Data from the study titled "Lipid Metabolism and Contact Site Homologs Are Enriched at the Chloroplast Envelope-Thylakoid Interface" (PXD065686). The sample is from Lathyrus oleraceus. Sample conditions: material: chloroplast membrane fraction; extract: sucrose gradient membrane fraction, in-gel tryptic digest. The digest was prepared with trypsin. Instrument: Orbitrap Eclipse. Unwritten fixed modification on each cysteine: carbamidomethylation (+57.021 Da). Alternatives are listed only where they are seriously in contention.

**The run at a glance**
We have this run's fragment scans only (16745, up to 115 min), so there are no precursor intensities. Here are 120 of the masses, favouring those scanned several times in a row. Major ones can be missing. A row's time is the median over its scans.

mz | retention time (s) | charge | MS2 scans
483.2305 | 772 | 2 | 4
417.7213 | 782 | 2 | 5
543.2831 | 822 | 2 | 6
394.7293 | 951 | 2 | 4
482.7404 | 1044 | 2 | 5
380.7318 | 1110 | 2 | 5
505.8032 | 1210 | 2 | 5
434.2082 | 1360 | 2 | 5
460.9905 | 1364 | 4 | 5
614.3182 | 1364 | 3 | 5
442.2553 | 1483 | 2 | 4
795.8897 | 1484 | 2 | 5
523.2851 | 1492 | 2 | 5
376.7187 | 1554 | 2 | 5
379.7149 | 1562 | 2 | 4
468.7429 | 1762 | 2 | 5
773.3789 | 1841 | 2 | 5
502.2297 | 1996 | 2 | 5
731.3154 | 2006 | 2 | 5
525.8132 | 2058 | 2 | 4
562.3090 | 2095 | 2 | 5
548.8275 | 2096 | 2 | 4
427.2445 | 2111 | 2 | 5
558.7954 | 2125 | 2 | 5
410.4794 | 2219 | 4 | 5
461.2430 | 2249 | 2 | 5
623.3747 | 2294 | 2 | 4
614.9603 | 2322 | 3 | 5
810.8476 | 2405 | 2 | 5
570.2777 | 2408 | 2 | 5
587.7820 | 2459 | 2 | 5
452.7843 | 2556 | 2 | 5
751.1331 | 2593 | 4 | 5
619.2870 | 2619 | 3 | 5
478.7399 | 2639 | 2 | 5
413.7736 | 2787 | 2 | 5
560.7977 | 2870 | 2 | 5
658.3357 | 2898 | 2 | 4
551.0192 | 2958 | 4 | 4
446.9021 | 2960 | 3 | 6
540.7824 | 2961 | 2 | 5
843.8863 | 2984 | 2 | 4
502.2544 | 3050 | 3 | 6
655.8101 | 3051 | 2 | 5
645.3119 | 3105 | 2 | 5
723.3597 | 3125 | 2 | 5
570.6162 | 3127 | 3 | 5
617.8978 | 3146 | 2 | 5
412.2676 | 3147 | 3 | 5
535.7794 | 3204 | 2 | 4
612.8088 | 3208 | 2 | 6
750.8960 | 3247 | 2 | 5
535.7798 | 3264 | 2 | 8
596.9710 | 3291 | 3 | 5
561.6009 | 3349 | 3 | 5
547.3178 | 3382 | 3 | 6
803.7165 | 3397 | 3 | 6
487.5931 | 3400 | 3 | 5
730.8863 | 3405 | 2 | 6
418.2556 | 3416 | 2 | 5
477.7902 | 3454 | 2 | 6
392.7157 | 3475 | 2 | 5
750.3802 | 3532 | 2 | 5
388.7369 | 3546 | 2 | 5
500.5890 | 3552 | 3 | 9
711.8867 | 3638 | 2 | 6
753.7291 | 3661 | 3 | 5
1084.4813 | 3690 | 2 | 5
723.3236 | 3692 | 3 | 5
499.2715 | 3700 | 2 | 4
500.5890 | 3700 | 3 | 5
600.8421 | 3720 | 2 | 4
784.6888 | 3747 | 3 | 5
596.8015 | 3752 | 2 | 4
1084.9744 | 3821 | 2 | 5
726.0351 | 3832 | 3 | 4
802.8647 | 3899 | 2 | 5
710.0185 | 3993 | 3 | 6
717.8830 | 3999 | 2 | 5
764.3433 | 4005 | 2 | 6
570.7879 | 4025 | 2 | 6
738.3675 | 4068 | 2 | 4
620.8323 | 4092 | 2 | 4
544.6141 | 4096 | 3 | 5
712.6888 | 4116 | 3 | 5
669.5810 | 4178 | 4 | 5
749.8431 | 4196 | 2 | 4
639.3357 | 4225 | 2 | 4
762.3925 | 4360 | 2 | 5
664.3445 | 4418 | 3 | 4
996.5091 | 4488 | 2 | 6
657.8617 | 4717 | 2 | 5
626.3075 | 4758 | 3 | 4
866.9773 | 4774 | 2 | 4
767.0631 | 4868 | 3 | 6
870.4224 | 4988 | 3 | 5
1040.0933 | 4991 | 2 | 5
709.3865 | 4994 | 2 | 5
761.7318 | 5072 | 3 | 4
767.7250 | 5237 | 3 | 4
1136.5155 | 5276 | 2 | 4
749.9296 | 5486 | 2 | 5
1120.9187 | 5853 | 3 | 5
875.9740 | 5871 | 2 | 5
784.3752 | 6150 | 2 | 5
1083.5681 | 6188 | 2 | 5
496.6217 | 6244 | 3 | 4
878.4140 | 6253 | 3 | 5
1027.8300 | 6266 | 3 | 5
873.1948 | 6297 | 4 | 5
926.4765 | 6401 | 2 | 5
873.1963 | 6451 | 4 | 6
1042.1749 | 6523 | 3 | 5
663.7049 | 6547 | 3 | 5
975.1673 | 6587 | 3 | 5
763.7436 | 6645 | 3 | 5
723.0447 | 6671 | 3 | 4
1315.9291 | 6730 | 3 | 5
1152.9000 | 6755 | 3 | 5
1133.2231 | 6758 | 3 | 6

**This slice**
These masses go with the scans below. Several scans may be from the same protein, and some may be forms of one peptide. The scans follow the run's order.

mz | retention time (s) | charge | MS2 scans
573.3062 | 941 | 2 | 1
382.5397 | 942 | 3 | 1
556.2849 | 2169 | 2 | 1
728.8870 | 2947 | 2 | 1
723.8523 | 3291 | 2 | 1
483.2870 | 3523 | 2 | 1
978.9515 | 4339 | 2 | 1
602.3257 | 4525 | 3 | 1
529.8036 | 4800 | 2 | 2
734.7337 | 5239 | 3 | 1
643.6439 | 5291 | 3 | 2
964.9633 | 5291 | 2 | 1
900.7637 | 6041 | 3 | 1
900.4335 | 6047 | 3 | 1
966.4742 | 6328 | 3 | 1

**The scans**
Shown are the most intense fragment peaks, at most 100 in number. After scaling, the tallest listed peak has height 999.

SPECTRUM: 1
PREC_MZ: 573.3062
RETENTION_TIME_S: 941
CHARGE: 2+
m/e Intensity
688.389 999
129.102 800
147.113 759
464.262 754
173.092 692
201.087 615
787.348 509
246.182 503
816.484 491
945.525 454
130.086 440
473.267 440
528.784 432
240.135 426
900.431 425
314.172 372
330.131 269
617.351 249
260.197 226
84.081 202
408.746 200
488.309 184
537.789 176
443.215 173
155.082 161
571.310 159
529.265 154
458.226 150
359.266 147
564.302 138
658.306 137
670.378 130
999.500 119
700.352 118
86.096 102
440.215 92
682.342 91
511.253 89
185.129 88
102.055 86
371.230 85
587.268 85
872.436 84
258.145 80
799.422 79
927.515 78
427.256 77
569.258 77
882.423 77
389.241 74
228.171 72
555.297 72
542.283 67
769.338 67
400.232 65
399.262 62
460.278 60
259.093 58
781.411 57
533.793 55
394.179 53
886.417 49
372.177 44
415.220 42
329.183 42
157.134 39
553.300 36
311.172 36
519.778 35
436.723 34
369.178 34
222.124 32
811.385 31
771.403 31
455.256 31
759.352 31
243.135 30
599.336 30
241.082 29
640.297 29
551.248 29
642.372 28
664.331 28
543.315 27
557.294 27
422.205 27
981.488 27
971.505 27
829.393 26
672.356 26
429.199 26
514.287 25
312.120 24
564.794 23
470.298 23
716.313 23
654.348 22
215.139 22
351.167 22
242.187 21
Annotated peaks: 147.11 = y1, 246.18 = y2, 359.27 = y3, 488.31 = y4, 617.35 = y5, 688.39 = y6, 816.48 = y7, 408.75 = y7 2+, 945.53 = y8, 473.27 = y8 2+, 537.79 = y9 2+, 201.09 = b2, 330.13 = b3, 458.23 = b4, 529.27 = b5, 658.31 = b6, 787.35 = b7, 394.18 = b7 2+, 900.43 = b8, 999.50 = b9, 129.10 = y1-H2O, 130.09 = y1-NH3, 228.17 = y2-H2O, 470.30 = y4-H2O, 599.34 = y5-H2O, 670.38 = y6-H2O, 400.23 = y7-NH3 2+, 927.52 = y8-H2O, 464.26 = y8-H2O 2+, 528.78 = y9-H2O 2+, 312.12 = b3-H2O, 440.22 = b4-H2O, 511.25 = b5-H2O, 640.30 = b6-H2O, 769.34 = b7-H2O, 882.42 = b8-H2O, 981.49 = b9-H2O, 173.09 = a2, 759.35 = a7, 872.44 = a8, 971.51 = a9, 564.30 = parent-H2O 2+, 564.79 = parent-NH3 2+, 215.14 = internal EI-CO, 240.14 = internal EK-H2O, 241.08 = internal EE-H2O, 243.14 = internal EI, 258.15 = internal EK, 259.09 = internal EE, 311.17 = internal EKA-H2O, 329.18 = internal EKA, 372.18 = internal EEI, 443.22 = internal AEEI, 84.08 = Imm-K-NH3, 86.10 = Imm-L/I, 102.06 = Imm-E
Matches:
1. AEEKAEEIVK, very high
Source protein: Synechocystis YCF37 (KIW84_024807, A0A9D5BD31)

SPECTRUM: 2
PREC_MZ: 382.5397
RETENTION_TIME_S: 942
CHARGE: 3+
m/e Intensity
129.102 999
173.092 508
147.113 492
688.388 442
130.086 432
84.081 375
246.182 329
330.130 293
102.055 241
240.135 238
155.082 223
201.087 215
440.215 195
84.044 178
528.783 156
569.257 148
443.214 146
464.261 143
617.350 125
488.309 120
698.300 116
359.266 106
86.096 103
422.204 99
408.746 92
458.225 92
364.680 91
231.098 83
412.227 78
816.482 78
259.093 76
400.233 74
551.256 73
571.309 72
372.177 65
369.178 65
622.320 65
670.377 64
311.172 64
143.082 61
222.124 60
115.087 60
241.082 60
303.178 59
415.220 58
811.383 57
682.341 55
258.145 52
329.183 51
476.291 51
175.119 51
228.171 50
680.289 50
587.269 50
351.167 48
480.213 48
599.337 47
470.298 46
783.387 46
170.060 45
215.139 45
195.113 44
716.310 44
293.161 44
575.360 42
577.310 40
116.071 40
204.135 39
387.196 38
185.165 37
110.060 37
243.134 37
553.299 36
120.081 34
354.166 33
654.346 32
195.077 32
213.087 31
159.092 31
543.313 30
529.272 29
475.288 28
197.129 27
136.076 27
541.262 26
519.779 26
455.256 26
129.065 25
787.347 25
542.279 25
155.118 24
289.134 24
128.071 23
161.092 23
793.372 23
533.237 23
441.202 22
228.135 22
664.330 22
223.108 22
Same neutral mass as scan 1, at another charge and at about the same time. The peaks in common include scan 1's y1, y2, y3, y4, y5, y6, y7 and y7 2+.
Annotated peaks: 147.11 = y1, 246.18 = y2, 359.27 = y3, 488.31 = y4, 617.35 = y5, 688.39 = y6, 816.48 = y7, 408.75 = y7 2+, 201.09 = b2, 330.13 = b3, 458.23 = b4, 787.35 = b7, 129.10 = y1-H2O, 130.09 = y1-NH3, 228.17 = y2-H2O, 470.30 = y4-H2O, 599.34 = y5-H2O, 670.38 = y6-H2O, 400.23 = y7-NH3 2+, 464.26 = y8-H2O 2+, 528.78 = y9-H2O 2+, 440.22 = b4-H2O, 441.20 = b4-NH3, 173.09 = a2, 215.14 = internal EI-CO, 231.10 = internal EE-CO, 240.14 = internal EK-H2O, 241.08 = internal EE-H2O, 243.13 = internal EI, 258.15 = internal EK, 259.09 = internal EE, 311.17 = internal EKA-H2O, 329.18 = internal EKA, 354.17 = internal EEI-H2O, 372.18 = internal EEI, 443.21 = internal AEEI, 84.04 = Imm-E-H2O, 84.08 = Imm-K-NH3, 86.10 = Imm-L/I, 102.06 = Imm-E
Matches:
1. AEEKAEEIVK, very high
Source protein: Synechocystis YCF37 (KIW84_024807, A0A9D5BD31)

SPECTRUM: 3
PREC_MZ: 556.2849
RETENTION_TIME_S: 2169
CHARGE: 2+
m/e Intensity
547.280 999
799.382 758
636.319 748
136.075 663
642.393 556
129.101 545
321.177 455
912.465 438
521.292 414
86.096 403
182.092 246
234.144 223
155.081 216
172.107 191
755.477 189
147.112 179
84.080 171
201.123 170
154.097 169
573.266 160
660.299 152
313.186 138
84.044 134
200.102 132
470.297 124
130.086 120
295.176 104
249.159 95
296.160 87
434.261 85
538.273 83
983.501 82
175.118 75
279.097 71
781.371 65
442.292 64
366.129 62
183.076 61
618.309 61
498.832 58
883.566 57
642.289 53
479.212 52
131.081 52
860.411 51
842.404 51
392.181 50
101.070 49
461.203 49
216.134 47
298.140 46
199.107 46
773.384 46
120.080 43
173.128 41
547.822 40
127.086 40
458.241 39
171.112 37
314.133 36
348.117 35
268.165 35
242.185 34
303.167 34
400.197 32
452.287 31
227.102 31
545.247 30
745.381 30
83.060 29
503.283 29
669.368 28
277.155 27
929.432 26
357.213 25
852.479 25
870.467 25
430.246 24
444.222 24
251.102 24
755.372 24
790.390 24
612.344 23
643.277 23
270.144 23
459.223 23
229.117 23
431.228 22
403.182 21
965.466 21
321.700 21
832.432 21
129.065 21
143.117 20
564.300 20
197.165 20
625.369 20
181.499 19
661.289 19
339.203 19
Annotated peaks: 147.11 = y1, 234.14 = y2, 321.18 = y3, 434.26 = y4, 521.29 = y5, 636.32 = y6, 799.38 = y7, 400.20 = y7 2+, 912.47 = y8, 983.50 = y9, 200.10 = b2, 313.19 = b3, 129.10 = y1-H2O, 130.09 = y1-NH3, 216.13 = y2-H2O, 303.17 = y3-H2O, 503.28 = y5-H2O, 618.31 = y6-H2O, 781.37 = y7-H2O, 182.09 = b2-H2O, 183.08 = b2-NH3, 295.18 = b3-H2O, 296.16 = b3-NH3, 458.24 = b4-H2O, 459.22 = b4-NH3, 573.27 = b5-H2O, 660.30 = b6-H2O, 773.38 = b7-H2O, 860.41 = b8-H2O, 101.07 = a1, 172.11 = a2, 547.28 = parent-H2O 2+, 173.13 = internal SI-CO, 201.12 = internal SI, 249.16 = internal LY-CO, 251.10 = internal YD-CO, 277.16 = internal LY, 279.10 = internal YD, 348.12 = internal YDS-H2O, 366.13 = internal YDS, 392.18 = internal LYD, 403.18 = internal DSIS, 479.21 = internal LYDS, 84.04 = Imm-Q-NH3, 84.08 = Imm-K-NH3, 86.10 = Imm-L/I, 136.08 = Imm-Y
Matches:
1. QALYDSISSK, very high
Source protein: Aspartate aminotransferase (KIW84_060753, A0A9D4W2A0)
Likely interfering peptide: DLKLPLKER, charge 2, m/z 556.35; its peaks: 175.12 = y1, 229.12 = b2, 357.21 = b3, 470.30 = b4, 642.39 = y5, 755.48 = y6, 883.57 = y7

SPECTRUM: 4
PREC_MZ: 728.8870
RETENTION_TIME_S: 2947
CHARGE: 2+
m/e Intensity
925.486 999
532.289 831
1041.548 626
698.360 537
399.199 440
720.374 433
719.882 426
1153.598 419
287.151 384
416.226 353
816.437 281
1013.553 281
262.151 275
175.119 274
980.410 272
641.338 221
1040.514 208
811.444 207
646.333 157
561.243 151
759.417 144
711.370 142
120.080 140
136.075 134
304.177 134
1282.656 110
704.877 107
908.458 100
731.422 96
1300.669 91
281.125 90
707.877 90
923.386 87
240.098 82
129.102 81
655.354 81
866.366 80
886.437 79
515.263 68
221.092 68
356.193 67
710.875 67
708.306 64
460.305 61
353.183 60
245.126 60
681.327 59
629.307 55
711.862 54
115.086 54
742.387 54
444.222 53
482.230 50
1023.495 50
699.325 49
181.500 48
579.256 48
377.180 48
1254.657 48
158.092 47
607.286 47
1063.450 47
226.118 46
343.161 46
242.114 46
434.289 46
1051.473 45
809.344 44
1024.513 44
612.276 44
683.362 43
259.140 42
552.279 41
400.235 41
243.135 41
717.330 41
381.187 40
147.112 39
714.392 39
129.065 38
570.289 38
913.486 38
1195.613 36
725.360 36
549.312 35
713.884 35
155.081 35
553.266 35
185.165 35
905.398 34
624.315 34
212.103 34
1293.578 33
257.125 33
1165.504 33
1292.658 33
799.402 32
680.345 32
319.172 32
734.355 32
Annotated peaks: 175.12 = y1, 262.15 = y2, 319.17 = y3, 416.23 = y4, 641.34 = y6, 698.36 = y7, 811.44 = y8, 925.49 = y9, 1040.51 = y10, 1153.60 = y11, 655.35 = y12 2+, 304.18 = b2, 532.29 = b4, 646.33 = b5, 759.42 = b6, 816.44 = b7, 913.49 = b8, 1041.55 = b9, 1195.61 = b11, 1282.66 = b12, 158.09 = y1-NH3, 245.13 = y2-NH3, 399.20 = y4-NH3, 624.32 = y6-NH3, 680.35 = y7-H2O, 681.33 = y7-NH3, 908.46 = y9-NH3, 1023.50 = y10-NH3, 287.15 = b2-NH3, 400.24 = b3-NH3, 515.26 = b4-NH3, 629.31 = b5-NH3, 742.39 = b6-NH3, 731.42 = a6, 1013.55 = a9, 1254.66 = a12, 719.88 = parent-H2O 2+, 720.37 = parent-NH3 2+, 155.08 = internal GP, 226.12 = internal PQ, 242.11 = internal PGS, 343.16 = internal LDN, 120.08 = Imm-F
Matches:
1. FRLDNLGPQPGSR, very high
Source protein: Large ribosomal subunit protein uL15c (RPL15, P31165)

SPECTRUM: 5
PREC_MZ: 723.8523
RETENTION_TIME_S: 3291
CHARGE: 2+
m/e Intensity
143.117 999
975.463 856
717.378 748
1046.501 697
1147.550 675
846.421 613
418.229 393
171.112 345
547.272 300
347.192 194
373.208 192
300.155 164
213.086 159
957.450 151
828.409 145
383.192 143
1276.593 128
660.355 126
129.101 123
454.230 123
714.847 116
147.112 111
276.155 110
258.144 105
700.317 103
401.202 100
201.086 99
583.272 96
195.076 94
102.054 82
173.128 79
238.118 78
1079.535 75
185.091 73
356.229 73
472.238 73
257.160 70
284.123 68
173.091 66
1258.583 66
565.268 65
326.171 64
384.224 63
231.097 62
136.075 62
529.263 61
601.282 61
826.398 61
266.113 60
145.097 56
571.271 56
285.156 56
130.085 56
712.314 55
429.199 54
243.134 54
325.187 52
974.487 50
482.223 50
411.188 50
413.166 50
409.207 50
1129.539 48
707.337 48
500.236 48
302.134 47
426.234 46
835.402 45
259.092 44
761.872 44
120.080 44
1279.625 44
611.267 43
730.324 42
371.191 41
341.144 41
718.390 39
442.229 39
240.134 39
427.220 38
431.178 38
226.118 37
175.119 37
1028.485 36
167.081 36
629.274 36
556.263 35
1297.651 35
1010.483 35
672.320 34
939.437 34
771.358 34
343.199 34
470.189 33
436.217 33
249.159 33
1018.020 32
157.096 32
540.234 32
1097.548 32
Annotated peaks: 147.11 = y1, 276.16 = y2, 347.19 = y3, 418.23 = y4, 547.27 = y5, 660.36 = y6, 717.38 = y7, 846.42 = y8, 975.46 = y9, 1046.50 = y10, 1147.55 = y11, 1276.59 = y12, 171.11 = b2, 300.16 = b3, 401.20 = b4, 472.24 = b5, 601.28 = b6, 730.32 = b7, 129.10 = y1-H2O, 130.09 = y1-NH3, 258.14 = y2-H2O, 529.26 = y5-H2O, 828.41 = y8-H2O, 957.45 = y9-H2O, 1028.49 = y10-H2O, 1129.54 = y11-H2O, 565.27 = y11-H2O 2+, 1258.58 = y12-H2O, 383.19 = b4-H2O, 454.23 = b5-H2O, 583.27 = b6-H2O, 712.31 = b7-H2O, 143.12 = a2, 373.21 = a4, 714.85 = parent-H2O 2+, 145.10 = internal TA-CO, 173.09 = internal TA, 201.09 = internal AE, 213.09 = internal ET-H2O, 231.10 = internal ET, 243.13 = internal LE, 259.09 = internal EQ(+0.98), 284.12 = internal ETA-H2O, 302.13 = internal ETA, 371.19 = internal GLEA, 429.20 = internal EQ(+0.98)GL, 431.18 = internal ETAE, 102.05 = Imm-E
Matches:
1. GLETAEQ(+0.98)GLEAAEK, very high
Source protein: Synechocystis YCF37 (KIW84_024807, A0A9D5BD31)

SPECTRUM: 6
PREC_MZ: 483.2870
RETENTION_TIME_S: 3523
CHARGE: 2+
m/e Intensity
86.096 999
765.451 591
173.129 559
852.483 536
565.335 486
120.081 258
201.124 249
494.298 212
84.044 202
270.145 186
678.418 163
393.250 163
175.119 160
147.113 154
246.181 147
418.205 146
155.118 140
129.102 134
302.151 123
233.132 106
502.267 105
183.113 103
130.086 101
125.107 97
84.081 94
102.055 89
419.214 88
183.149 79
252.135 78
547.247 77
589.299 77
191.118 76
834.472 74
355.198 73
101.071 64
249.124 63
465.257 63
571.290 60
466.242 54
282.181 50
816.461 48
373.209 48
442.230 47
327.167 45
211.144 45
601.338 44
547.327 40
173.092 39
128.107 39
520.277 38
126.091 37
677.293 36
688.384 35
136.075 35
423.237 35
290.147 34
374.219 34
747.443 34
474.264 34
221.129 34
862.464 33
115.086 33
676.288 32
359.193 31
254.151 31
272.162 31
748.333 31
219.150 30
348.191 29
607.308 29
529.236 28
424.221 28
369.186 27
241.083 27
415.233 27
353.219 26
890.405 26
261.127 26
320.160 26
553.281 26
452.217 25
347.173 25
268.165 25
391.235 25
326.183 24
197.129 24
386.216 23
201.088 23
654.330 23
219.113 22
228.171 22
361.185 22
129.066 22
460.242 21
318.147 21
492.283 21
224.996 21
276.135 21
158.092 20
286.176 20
Annotated peaks: 147.11 = y1, 246.18 = y2, 393.25 = y3, 494.30 = y4, 565.34 = y5, 678.42 = y6, 765.45 = y7, 852.48 = y8, 201.12 = b2, 129.10 = y1-H2O, 130.09 = y1-NH3, 228.17 = y2-H2O, 547.33 = y5-H2O, 747.44 = y7-H2O, 834.47 = y8-H2O, 183.11 = b2-H2O, 270.15 = b3-H2O, 173.13 = a2, 173.09 = internal AT, 221.13 = internal TF-CO, 249.12 = internal TF, 254.15 = internal SLA-H2O, 268.17 = internal LAT-H2O, 272.16 = internal SLA, 286.18 = internal LAT, 302.15 = internal ATF-H2O, 320.16 = internal ATF, 348.19 = internal TFV, 359.19 = internal SSLA, 373.21 = internal SLAT, 84.08 = Imm-K-NH3, 86.10 = Imm-L/I, 120.08 = Imm-F
Matches:
1. LSSLATFVK, very high
Source protein: Mitochondrial adenine nucleotide transporter BTL3 (KIW84_054018, A0A9D4WUH5)
Likely interfering peptide: AFQPLAAAEEGADR, charge 3, m/z 482.57; its peaks: 175.12 = y1, 219.11 = b2, 290.15 = y2, 347.17 = b3, 361.19 = y3, 418.21 = y4, 547.25 = y5, 676.29 = y6

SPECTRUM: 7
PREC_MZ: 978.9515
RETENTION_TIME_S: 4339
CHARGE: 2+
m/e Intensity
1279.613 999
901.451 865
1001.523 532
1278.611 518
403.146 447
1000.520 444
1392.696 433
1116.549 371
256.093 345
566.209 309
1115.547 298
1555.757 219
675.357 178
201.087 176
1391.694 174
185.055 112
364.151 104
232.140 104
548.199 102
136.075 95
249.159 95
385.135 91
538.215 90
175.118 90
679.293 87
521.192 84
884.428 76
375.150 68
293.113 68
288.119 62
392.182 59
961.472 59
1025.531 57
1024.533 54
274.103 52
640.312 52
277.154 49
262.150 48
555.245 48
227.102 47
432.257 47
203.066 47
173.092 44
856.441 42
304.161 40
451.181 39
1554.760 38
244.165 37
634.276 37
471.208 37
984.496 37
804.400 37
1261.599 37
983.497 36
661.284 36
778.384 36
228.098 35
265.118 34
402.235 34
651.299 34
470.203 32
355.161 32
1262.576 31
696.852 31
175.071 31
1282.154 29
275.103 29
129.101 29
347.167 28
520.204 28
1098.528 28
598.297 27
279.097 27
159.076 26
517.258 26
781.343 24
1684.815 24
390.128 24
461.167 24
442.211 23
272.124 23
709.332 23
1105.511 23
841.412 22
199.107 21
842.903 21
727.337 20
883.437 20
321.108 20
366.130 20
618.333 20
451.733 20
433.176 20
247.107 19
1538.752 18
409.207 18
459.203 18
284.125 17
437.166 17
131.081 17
Annotated peaks: 175.12 = y1, 304.16 = y2, 432.26 = y3, 618.33 = y4, 675.36 = y5, 804.40 = y6, 901.45 = y7, 1000.52 = y8, 1115.55 = y9, 1278.61 = y10, 1391.69 = y11, 1554.76 = y12, 203.07 = b2, 274.10 = b3, 403.15 = b4, 566.21 = b5, 679.29 = b6, 883.44 = y7-H2O, 884.43 = y7-NH3, 983.50 = y8-NH3, 1098.53 = y9-NH3, 185.06 = b2-H2O, 256.09 = b3-H2O, 385.14 = b4-H2O, 548.20 = b5-H2O, 661.28 = b6-H2O, 175.07 = a2, 375.15 = a4, 538.22 = a5, 651.30 = a6, 131.08 = internal SA-CO, 159.08 = internal SA, 173.09 = internal AE-CO, 199.11 = internal PE-CO, 201.09 = internal AE, 227.10 = internal PE, 249.16 = internal YI-CO, 265.12 = internal EY-CO, 275.10 = internal EY-H2O, 277.15 = internal YI, 279.10 = internal YD, 284.13 = internal PEG, 288.12 = internal SAE, 293.11 = internal EY, 364.15 = internal AEY, 392.18 = internal IYD, 451.18 = internal SAEY, 470.20 = internal PEGW, 555.25 = internal YIYD, 598.30 = internal PEGWK, 727.34 = internal PEGWKE, 136.08 = Imm-Y, 984.50 = y8-NH3 13C, 1001.52 = y8 13C, 1116.55 = y9 13C
Matches:
1. DSAEYIYDVPEGWKER, very high
Source protein: PsbP C-terminal domain-containing protein (KIW84_055748, A0A9D5AK63)

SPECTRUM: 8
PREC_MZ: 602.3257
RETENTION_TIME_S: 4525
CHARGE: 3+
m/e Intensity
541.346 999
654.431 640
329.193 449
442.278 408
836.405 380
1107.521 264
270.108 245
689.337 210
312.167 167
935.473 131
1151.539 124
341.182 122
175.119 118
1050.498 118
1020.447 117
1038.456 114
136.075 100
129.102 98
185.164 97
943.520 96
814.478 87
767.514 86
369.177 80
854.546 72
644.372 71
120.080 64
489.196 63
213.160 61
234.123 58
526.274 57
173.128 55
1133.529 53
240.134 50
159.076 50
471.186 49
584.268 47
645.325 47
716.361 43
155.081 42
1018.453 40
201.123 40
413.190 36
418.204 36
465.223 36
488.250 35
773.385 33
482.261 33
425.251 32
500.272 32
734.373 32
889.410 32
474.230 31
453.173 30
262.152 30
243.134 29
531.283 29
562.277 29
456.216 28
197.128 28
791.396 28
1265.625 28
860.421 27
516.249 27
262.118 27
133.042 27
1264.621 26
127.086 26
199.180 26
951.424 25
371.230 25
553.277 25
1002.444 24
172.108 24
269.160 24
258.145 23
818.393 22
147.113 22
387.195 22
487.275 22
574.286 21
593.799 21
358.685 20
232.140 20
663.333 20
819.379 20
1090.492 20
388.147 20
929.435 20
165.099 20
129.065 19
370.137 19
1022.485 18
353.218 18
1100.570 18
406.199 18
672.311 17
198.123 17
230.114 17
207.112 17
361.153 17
Annotated peaks: 175.12 = y1, 232.14 = y2, 329.19 = y3, 165.10 = y3 2+, 442.28 = y4, 541.35 = y5, 654.43 = y6, 767.51 = y7, 854.55 = y8, 258.15 = b2, 371.23 = b3, 500.27 = b4, 663.33 = b5, 734.37 = b6, 791.40 = b7, 951.42 = b8, 1038.46 = b9, 1151.54 = b10, 1264.62 = b11, 312.17 = y3-NH3, 425.25 = y4-NH3, 240.13 = b2-H2O, 353.22 = b3-H2O, 482.26 = b4-H2O, 645.33 = b5-H2O, 716.36 = b6-H2O, 358.69 = b6-H2O 2+, 773.39 = b7-H2O, 387.20 = b7-H2O 2+, 1020.45 = b9-H2O, 1133.53 = b10-H2O, 127.09 = internal PG-CO, 129.07 = internal AG, 155.08 = internal PG, 173.13 = internal SL-CO, 185.16 = internal IV-CO, 201.12 = internal SL, 213.16 = internal IV, 243.13 = internal LE, 361.15 = internal CSL, 406.20 = internal LEY, 133.04 = Imm-C(cam), 136.08 = Imm-Y, 1265.63 = b11 13C
Matches:
1. EKLEYAGCSLIVLPGR, very high
Source protein: Large ribosomal subunit protein uL15c (RPL15, P31165)

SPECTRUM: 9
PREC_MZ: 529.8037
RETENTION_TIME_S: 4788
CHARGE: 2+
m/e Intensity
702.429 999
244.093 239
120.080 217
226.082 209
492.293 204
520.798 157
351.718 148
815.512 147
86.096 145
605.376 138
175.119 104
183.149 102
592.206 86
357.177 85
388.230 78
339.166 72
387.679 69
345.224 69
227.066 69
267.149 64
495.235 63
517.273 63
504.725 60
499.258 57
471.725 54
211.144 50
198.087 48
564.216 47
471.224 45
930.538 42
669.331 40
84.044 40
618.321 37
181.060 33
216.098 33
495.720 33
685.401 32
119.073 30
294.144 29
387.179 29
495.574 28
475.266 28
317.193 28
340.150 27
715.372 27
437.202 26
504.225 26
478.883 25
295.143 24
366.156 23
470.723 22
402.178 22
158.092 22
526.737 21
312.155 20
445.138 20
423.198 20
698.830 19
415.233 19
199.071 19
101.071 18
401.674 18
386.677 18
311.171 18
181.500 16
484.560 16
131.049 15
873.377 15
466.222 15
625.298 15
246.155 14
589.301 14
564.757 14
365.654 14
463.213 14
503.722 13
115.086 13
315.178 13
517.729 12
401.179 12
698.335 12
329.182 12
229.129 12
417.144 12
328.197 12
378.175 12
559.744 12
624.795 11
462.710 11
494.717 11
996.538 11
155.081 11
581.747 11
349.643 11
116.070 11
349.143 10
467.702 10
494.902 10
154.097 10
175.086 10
Annotated peaks: 175.12 = y1, 345.22 = y3, 492.29 = y4, 605.38 = y5, 702.43 = y6, 351.72 = y6 2+, 815.51 = y7, 930.54 = y8, 244.09 = b2, 357.18 = b3, 158.09 = y1-NH3, 328.20 = y3-NH3, 475.27 = y4-NH3, 685.40 = y6-NH3, 226.08 = b2-H2O, 227.07 = b2-NH3, 339.17 = b3-H2O, 340.15 = b3-NH3, 437.20 = b4-NH3, 101.07 = a1, 216.10 = a2, 329.18 = a3, 520.80 = parent-H2O 2+, 183.15 = internal IP-CO, 211.14 = internal IP, 415.23 = internal PLFG, 84.04 = Imm-Q-NH3, 86.10 = Imm-L/I, 120.08 = Imm-F
Matches:
1. QDIPLFGIR, very high
Source protein: Synechocystis YCF37 (KIW84_024807, A0A9D5BD31)

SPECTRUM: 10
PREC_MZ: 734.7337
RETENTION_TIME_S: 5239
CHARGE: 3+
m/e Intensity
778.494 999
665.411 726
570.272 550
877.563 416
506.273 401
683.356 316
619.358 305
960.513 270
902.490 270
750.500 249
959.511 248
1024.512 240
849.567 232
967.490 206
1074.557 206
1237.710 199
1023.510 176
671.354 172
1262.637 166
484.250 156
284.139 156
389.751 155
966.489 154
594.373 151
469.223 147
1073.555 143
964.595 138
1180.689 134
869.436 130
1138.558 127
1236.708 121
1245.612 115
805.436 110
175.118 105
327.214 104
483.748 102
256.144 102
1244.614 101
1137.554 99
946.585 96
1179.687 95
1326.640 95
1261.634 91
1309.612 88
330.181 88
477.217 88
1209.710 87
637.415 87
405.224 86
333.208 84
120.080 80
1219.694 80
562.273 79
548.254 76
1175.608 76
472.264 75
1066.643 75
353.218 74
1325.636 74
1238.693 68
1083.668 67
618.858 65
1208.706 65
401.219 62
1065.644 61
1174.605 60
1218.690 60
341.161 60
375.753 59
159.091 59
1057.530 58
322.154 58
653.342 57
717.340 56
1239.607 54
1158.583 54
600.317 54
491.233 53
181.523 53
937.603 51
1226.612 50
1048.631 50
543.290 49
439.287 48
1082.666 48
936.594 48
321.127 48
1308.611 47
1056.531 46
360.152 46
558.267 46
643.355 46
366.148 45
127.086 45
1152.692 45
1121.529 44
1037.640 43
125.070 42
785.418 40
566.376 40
Annotated peaks: 175.12 = y1, 322.15 = y2, 469.22 = y3, 570.27 = y4, 683.36 = y5, 869.44 = y6, 966.49 = y7, 483.75 = y7 2+, 1023.51 = y8, 1137.55 = y9, 1325.64 = y11, 327.21 = b3, 594.37 = b6, 665.41 = b7, 333.21 = b7 2+, 778.49 = b8, 389.75 = b8 2+, 877.56 = b9, 439.29 = b9 2+, 964.60 = b10, 1065.64 = b11, 1179.69 = b12, 1236.71 = b13, 618.86 = b13 2+, 405.22 = y3-CH4SO, 506.27 = y4-CH4SO, 619.36 = y5-CH4SO, 805.44 = y6-CH4SO, 902.49 = y7-CH4SO, 959.51 = y8-CH4SO, 1073.56 = y9-CH4SO, 1174.61 = y10-CH4SO, 1261.63 = y11-CH4SO, 1308.61 = y11-NH3, 946.59 = b10-H2O, 1218.69 = b13-H2O, 566.38 = a6, 637.42 = a7, 750.50 = a8, 849.57 = a9, 936.59 = a10, 1208.71 = a13, 256.14 = internal PW-CO, 284.14 = internal PW, 341.16 = internal GPW, 360.15 = internal STNG, 401.22 = internal WIT, 120.08 = Imm-F, 159.09 = Imm-W, 937.60 = a10 13C, 960.51 = y8-CH4SO 13C, 1066.64 = b11 13C, 1138.56 = y9 13C, 1175.61 = y10-CH4SO 13C, 1180.69 = b12 13C, 1209.71 = a13 13C, 1219.69 = b13-H2O 13C, 1326.64 = y11 13C
Matches:
1. LGRPAVALVSTNGPWITFM(+15.99)R, very high
Source protein: Uncharacterized protein (KIW84_054176, A0A9D5AHZ8)

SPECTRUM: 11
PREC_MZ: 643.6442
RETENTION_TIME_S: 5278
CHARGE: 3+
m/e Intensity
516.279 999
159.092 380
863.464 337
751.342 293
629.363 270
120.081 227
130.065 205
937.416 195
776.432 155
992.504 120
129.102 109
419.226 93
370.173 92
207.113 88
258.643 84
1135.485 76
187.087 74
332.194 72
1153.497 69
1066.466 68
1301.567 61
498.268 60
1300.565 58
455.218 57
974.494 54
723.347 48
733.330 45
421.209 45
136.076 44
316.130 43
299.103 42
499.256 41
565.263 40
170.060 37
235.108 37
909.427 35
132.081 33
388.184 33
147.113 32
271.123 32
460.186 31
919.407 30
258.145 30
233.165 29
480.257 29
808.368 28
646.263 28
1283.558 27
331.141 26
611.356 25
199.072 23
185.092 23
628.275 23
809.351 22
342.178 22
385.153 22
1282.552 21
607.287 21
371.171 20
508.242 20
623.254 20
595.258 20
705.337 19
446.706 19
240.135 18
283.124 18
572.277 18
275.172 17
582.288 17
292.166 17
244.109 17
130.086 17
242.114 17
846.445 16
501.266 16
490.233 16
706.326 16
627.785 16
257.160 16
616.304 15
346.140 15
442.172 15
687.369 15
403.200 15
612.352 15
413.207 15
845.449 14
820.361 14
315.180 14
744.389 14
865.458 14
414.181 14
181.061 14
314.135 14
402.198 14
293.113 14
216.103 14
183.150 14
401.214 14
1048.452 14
Annotated peaks: 147.11 = y1, 275.17 = y2, 332.19 = y3, 419.23 = y4, 516.28 = y5, 258.64 = y5 2+, 629.36 = y6, 776.43 = y7, 863.46 = y8, 992.50 = y9, 292.17 = b2, 421.21 = b3, 508.24 = b4, 565.26 = b5, 751.34 = b6, 937.42 = b7, 1066.47 = b8, 1153.50 = b9, 1300.57 = b10, 129.10 = y1-H2O, 130.09 = y1-NH3, 257.16 = y2-H2O, 258.15 = y2-NH3, 401.21 = y4-H2O, 402.20 = y4-NH3, 498.27 = y5-H2O, 499.26 = y5-NH3, 611.36 = y6-H2O, 845.45 = y8-H2O, 846.45 = y8-NH3, 974.49 = y9-H2O, 403.20 = b3-H2O, 490.23 = b4-H2O, 733.33 = b6-H2O, 919.41 = b7-H2O, 1048.45 = b8-H2O, 1135.49 = b9-H2O, 1282.55 = b10-H2O, 723.35 = a6, 909.43 = a7, 185.09 = internal PS, 207.11 = internal SF-CO, 235.11 = internal SF, 242.11 = internal PSG, 244.11 = internal GW, 293.11 = internal YE, 316.13 = internal WE, 331.14 = internal SGW, 370.17 = internal PSGQ, 460.19 = internal ESGW, 120.08 = Imm-F, 136.08 = Imm-Y, 159.09 = Imm-W, 1283.56 = b10-H2O 13C, 1301.57 = b10 13C
Matches:
1. KYESGWWESFLPSGQK, very high
Source protein: Uncharacterized protein (KIW84_054176, A0A9D5AHZ8)

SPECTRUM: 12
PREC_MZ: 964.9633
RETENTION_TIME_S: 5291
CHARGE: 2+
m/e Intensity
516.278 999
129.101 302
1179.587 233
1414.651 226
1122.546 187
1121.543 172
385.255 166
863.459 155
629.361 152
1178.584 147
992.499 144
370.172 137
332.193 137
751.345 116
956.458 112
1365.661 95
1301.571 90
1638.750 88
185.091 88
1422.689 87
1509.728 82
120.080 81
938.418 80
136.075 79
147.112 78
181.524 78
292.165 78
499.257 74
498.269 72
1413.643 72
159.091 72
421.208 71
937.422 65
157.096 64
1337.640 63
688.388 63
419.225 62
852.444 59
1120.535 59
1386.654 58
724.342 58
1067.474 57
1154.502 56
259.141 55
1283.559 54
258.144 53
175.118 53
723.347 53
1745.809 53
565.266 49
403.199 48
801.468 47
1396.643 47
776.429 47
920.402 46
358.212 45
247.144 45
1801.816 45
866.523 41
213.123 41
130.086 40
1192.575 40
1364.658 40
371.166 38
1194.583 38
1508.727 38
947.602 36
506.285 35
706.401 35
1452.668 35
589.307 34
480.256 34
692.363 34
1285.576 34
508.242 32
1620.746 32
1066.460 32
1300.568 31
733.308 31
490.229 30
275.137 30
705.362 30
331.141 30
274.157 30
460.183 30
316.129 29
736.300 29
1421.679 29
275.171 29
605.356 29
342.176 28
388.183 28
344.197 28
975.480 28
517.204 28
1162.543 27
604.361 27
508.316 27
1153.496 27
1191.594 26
Same neutral mass as scan 11, at another charge and at about the same time. The peaks in common include scan 11's y2, y3, y4, y5, y6, y7, y8 and y9.
Annotated peaks: 147.11 = y1, 275.17 = y2, 332.19 = y3, 419.23 = y4, 516.28 = y5, 629.36 = y6, 776.43 = y7, 863.46 = y8, 992.50 = y9, 1178.58 = y10, 1364.66 = y11, 1421.68 = y12, 1508.73 = y13, 292.17 = b2, 421.21 = b3, 508.24 = b4, 565.27 = b5, 751.35 = b6, 937.42 = b7, 1066.46 = b8, 1153.50 = b9, 1300.57 = b10, 1413.64 = b11, 129.10 = y1-H2O, 130.09 = y1-NH3, 258.14 = y2-NH3, 498.27 = y5-H2O, 499.26 = y5-NH3, 975.48 = y9-NH3, 1620.75 = y14-NH3, 274.16 = b2-H2O, 275.14 = b2-NH3, 403.20 = b3-H2O, 490.23 = b4-H2O, 920.40 = b7-NH3, 723.35 = a6, 956.46 = parent-NH3 2+, 157.10 = internal PS-CO, 185.09 = internal PS, 316.13 = internal WE, 331.14 = internal SGW, 358.21 = internal FLP, 370.17 = internal PSGQ, 460.18 = internal ESGW, 120.08 = Imm-F, 136.08 = Imm-Y, 159.09 = Imm-W
Matches:
1. KYESGWWESFLPSGQK, very high
Source protein: Uncharacterized protein (KIW84_054176, A0A9D5AHZ8)

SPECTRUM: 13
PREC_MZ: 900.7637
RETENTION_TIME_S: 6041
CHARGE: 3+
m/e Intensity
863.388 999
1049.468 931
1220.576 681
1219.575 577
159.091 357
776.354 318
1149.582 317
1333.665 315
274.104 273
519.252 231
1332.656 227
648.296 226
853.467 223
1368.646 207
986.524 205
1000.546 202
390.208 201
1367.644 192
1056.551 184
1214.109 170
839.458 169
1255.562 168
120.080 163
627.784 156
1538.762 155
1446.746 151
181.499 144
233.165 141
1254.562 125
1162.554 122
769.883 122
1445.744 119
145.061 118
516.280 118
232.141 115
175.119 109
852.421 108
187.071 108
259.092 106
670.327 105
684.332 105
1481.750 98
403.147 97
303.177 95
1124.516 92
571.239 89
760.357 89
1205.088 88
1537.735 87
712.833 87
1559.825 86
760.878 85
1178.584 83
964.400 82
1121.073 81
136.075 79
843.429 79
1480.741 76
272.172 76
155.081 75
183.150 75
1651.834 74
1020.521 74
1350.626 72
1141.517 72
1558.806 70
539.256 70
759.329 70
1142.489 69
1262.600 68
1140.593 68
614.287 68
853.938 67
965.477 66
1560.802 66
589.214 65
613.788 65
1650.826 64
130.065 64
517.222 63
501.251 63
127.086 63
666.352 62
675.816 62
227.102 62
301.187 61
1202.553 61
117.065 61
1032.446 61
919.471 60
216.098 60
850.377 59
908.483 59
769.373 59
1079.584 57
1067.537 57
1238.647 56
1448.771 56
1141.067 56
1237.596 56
Annotated peaks: -
Matches: unidentified

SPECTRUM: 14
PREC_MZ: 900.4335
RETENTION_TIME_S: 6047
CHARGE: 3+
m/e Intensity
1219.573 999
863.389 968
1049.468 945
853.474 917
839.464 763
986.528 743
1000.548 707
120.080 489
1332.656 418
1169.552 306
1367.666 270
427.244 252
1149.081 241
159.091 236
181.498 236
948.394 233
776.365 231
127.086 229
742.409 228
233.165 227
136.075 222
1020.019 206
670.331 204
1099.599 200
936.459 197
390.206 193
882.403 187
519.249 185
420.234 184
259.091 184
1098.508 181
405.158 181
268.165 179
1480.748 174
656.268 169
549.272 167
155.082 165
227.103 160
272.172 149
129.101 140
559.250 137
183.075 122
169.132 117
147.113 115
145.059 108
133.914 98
Annotated peaks: 390.21 = y4, 519.25 = y5, 776.37 = y7, 863.39 = y8, 1049.47 = y9, 1219.57 = y11, 1332.66 = y12, 1149.08 = y21 2+, 145.06 = b2, 1367.67 = b13, 1480.75 = b14, 159.09 = Imm-W
Matches:
1. SGEEGETNVTHLLIGIWSQEESAGR, high
Source protein: Clp R domain-containing protein (KIW84_013161, A0A9D5BJT6)

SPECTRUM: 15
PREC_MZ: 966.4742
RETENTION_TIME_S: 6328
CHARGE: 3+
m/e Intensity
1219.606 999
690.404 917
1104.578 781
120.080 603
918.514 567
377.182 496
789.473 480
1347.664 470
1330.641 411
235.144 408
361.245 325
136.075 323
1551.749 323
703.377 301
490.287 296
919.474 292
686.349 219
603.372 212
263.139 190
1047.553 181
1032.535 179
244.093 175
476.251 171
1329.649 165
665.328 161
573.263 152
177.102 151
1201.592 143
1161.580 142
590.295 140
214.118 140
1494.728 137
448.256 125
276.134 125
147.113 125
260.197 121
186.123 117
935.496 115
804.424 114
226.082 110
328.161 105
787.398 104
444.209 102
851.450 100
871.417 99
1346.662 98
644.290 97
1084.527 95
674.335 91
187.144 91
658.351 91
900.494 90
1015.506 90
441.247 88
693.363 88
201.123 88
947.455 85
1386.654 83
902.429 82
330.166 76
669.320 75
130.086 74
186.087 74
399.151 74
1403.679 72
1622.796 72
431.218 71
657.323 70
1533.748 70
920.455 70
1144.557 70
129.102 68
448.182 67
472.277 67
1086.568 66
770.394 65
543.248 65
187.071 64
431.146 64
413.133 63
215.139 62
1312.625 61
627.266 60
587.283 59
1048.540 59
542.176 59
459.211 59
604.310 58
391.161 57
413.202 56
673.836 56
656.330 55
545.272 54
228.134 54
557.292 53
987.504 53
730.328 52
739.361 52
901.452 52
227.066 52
Annotated peaks: 147.11 = y1, 260.20 = y2, 361.25 = y3, 490.29 = y4, 603.37 = y5, 690.40 = y6, 789.47 = y7, 918.51 = y8, 1047.55 = y9, 1104.58 = y10, 1219.61 = y11, 1347.66 = y12, 674.34 = y12 2+, 1494.73 = y13, 1551.75 = y14, 1622.80 = y15, 263.14 = b2, 377.18 = b3, 476.25 = b4, 590.30 = b5, 703.38 = b6, 804.42 = b7, 1032.54 = b9, 1161.58 = b10, 1346.66 = b12, 1403.68 = b13, 129.10 = y1-H2O, 130.09 = y1-NH3, 472.28 = y4-H2O, 1086.57 = y10-H2O, 1201.59 = y11-H2O, 1330.64 = y12-NH3, 665.33 = y12-H2O 2+, 739.36 = y13-NH3 2+, 573.26 = b5-NH3, 686.35 = b6-NH3, 787.40 = b7-NH3, 902.43 = b8-NH3, 1015.51 = b9-NH3, 1144.56 = b10-NH3, 1386.65 = b13-NH3, 235.14 = a2, 448.26 = a4, 186.09 = internal NA, 186.12 = internal VN-CO, 187.07 = internal GE, 187.14 = internal LT-CO, 201.12 = internal SL, 214.12 = internal VN, 215.14 = internal LT, 226.08 = internal EN-H2O, 228.13 = internal NL, 244.09 = internal EN, 276.13 = internal FQ, 328.16 = internal NVN, 330.17 = internal LTD, 391.16 = internal FQD, 441.25 = internal NVNL, 444.21 = internal NLTD, 448.18 = internal GFQD, 459.21 = internal TDIE, 120.08 = Imm-F, 136.08 = Imm-Y
Matches:
1. YVNVNLTDIENAGFQDGEEVSLETLK, very high
Source protein: Large ribosomal subunit protein uL15c (RPL15, P31165)

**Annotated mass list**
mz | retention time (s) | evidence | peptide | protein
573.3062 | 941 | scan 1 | AEEKAEEIVK | Synechocystis YCF37 (A0A9D5BD31)
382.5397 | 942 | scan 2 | AEEKAEEIVK | Synechocystis YCF37 (A0A9D5BD31)
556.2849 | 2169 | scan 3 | QALYDSISSK | Aspartate aminotransferase (A0A9D4W2A0)
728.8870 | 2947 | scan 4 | FRLDNLGPQPGSR | RPL15
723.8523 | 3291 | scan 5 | GLETAEQ(+0.98)GLEAAEK | Synechocystis YCF37 (A0A9D5BD31)
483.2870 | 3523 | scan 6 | LSSLATFVK | Mitochondrial adenine nucleotide transporter BTL3 (A0A9D4WUH5)
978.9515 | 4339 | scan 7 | DSAEYIYDVPEGWKER | PsbP C-terminal domain-containing protein (A0A9D5AK63)
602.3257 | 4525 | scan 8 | EKLEYAGCSLIVLPGR | RPL15
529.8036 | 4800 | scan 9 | QDIPLFGIR | Synechocystis YCF37 (A0A9D5BD31)
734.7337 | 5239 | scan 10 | LGRPAVALVSTNGPWITFM(+15.99)R | Uncharacterized protein (A0A9D5AHZ8)
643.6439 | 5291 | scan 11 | KYESGWWESFLPSGQK | Uncharacterized protein (A0A9D5AHZ8)
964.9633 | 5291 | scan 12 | KYESGWWESFLPSGQK | Uncharacterized protein (A0A9D5AHZ8)
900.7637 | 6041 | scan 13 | unknown | -
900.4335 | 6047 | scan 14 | SGEEGETNVTHLLIGIWSQEESAGR | Clp R domain-containing protein (A0A9D5BJT6)
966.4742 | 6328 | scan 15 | YVNVNLTDIENAGFQDGEEVSLETLK | RPL15

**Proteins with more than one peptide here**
- Scans 1, 2, 5 and 9: 3 peptides of Synechocystis YCF37 (KIW84_024807, A0A9D5BD31). These scans cover residues 66-74, 80-89 and 105-118 of its 161 residues.
- Scans 4, 8 and 15: 3 peptides of Large ribosomal subunit protein uL15c (RPL15, P31165). These scans cover residues 66-78, 143-168 and 209-224 of its 258 residues.
- Scans 10, 11 and 12: 2 peptides of Uncharacterized protein (KIW84_054176, A0A9D5AHZ8). These scans cover residues 145-164 and 205-220 of its 225 residues.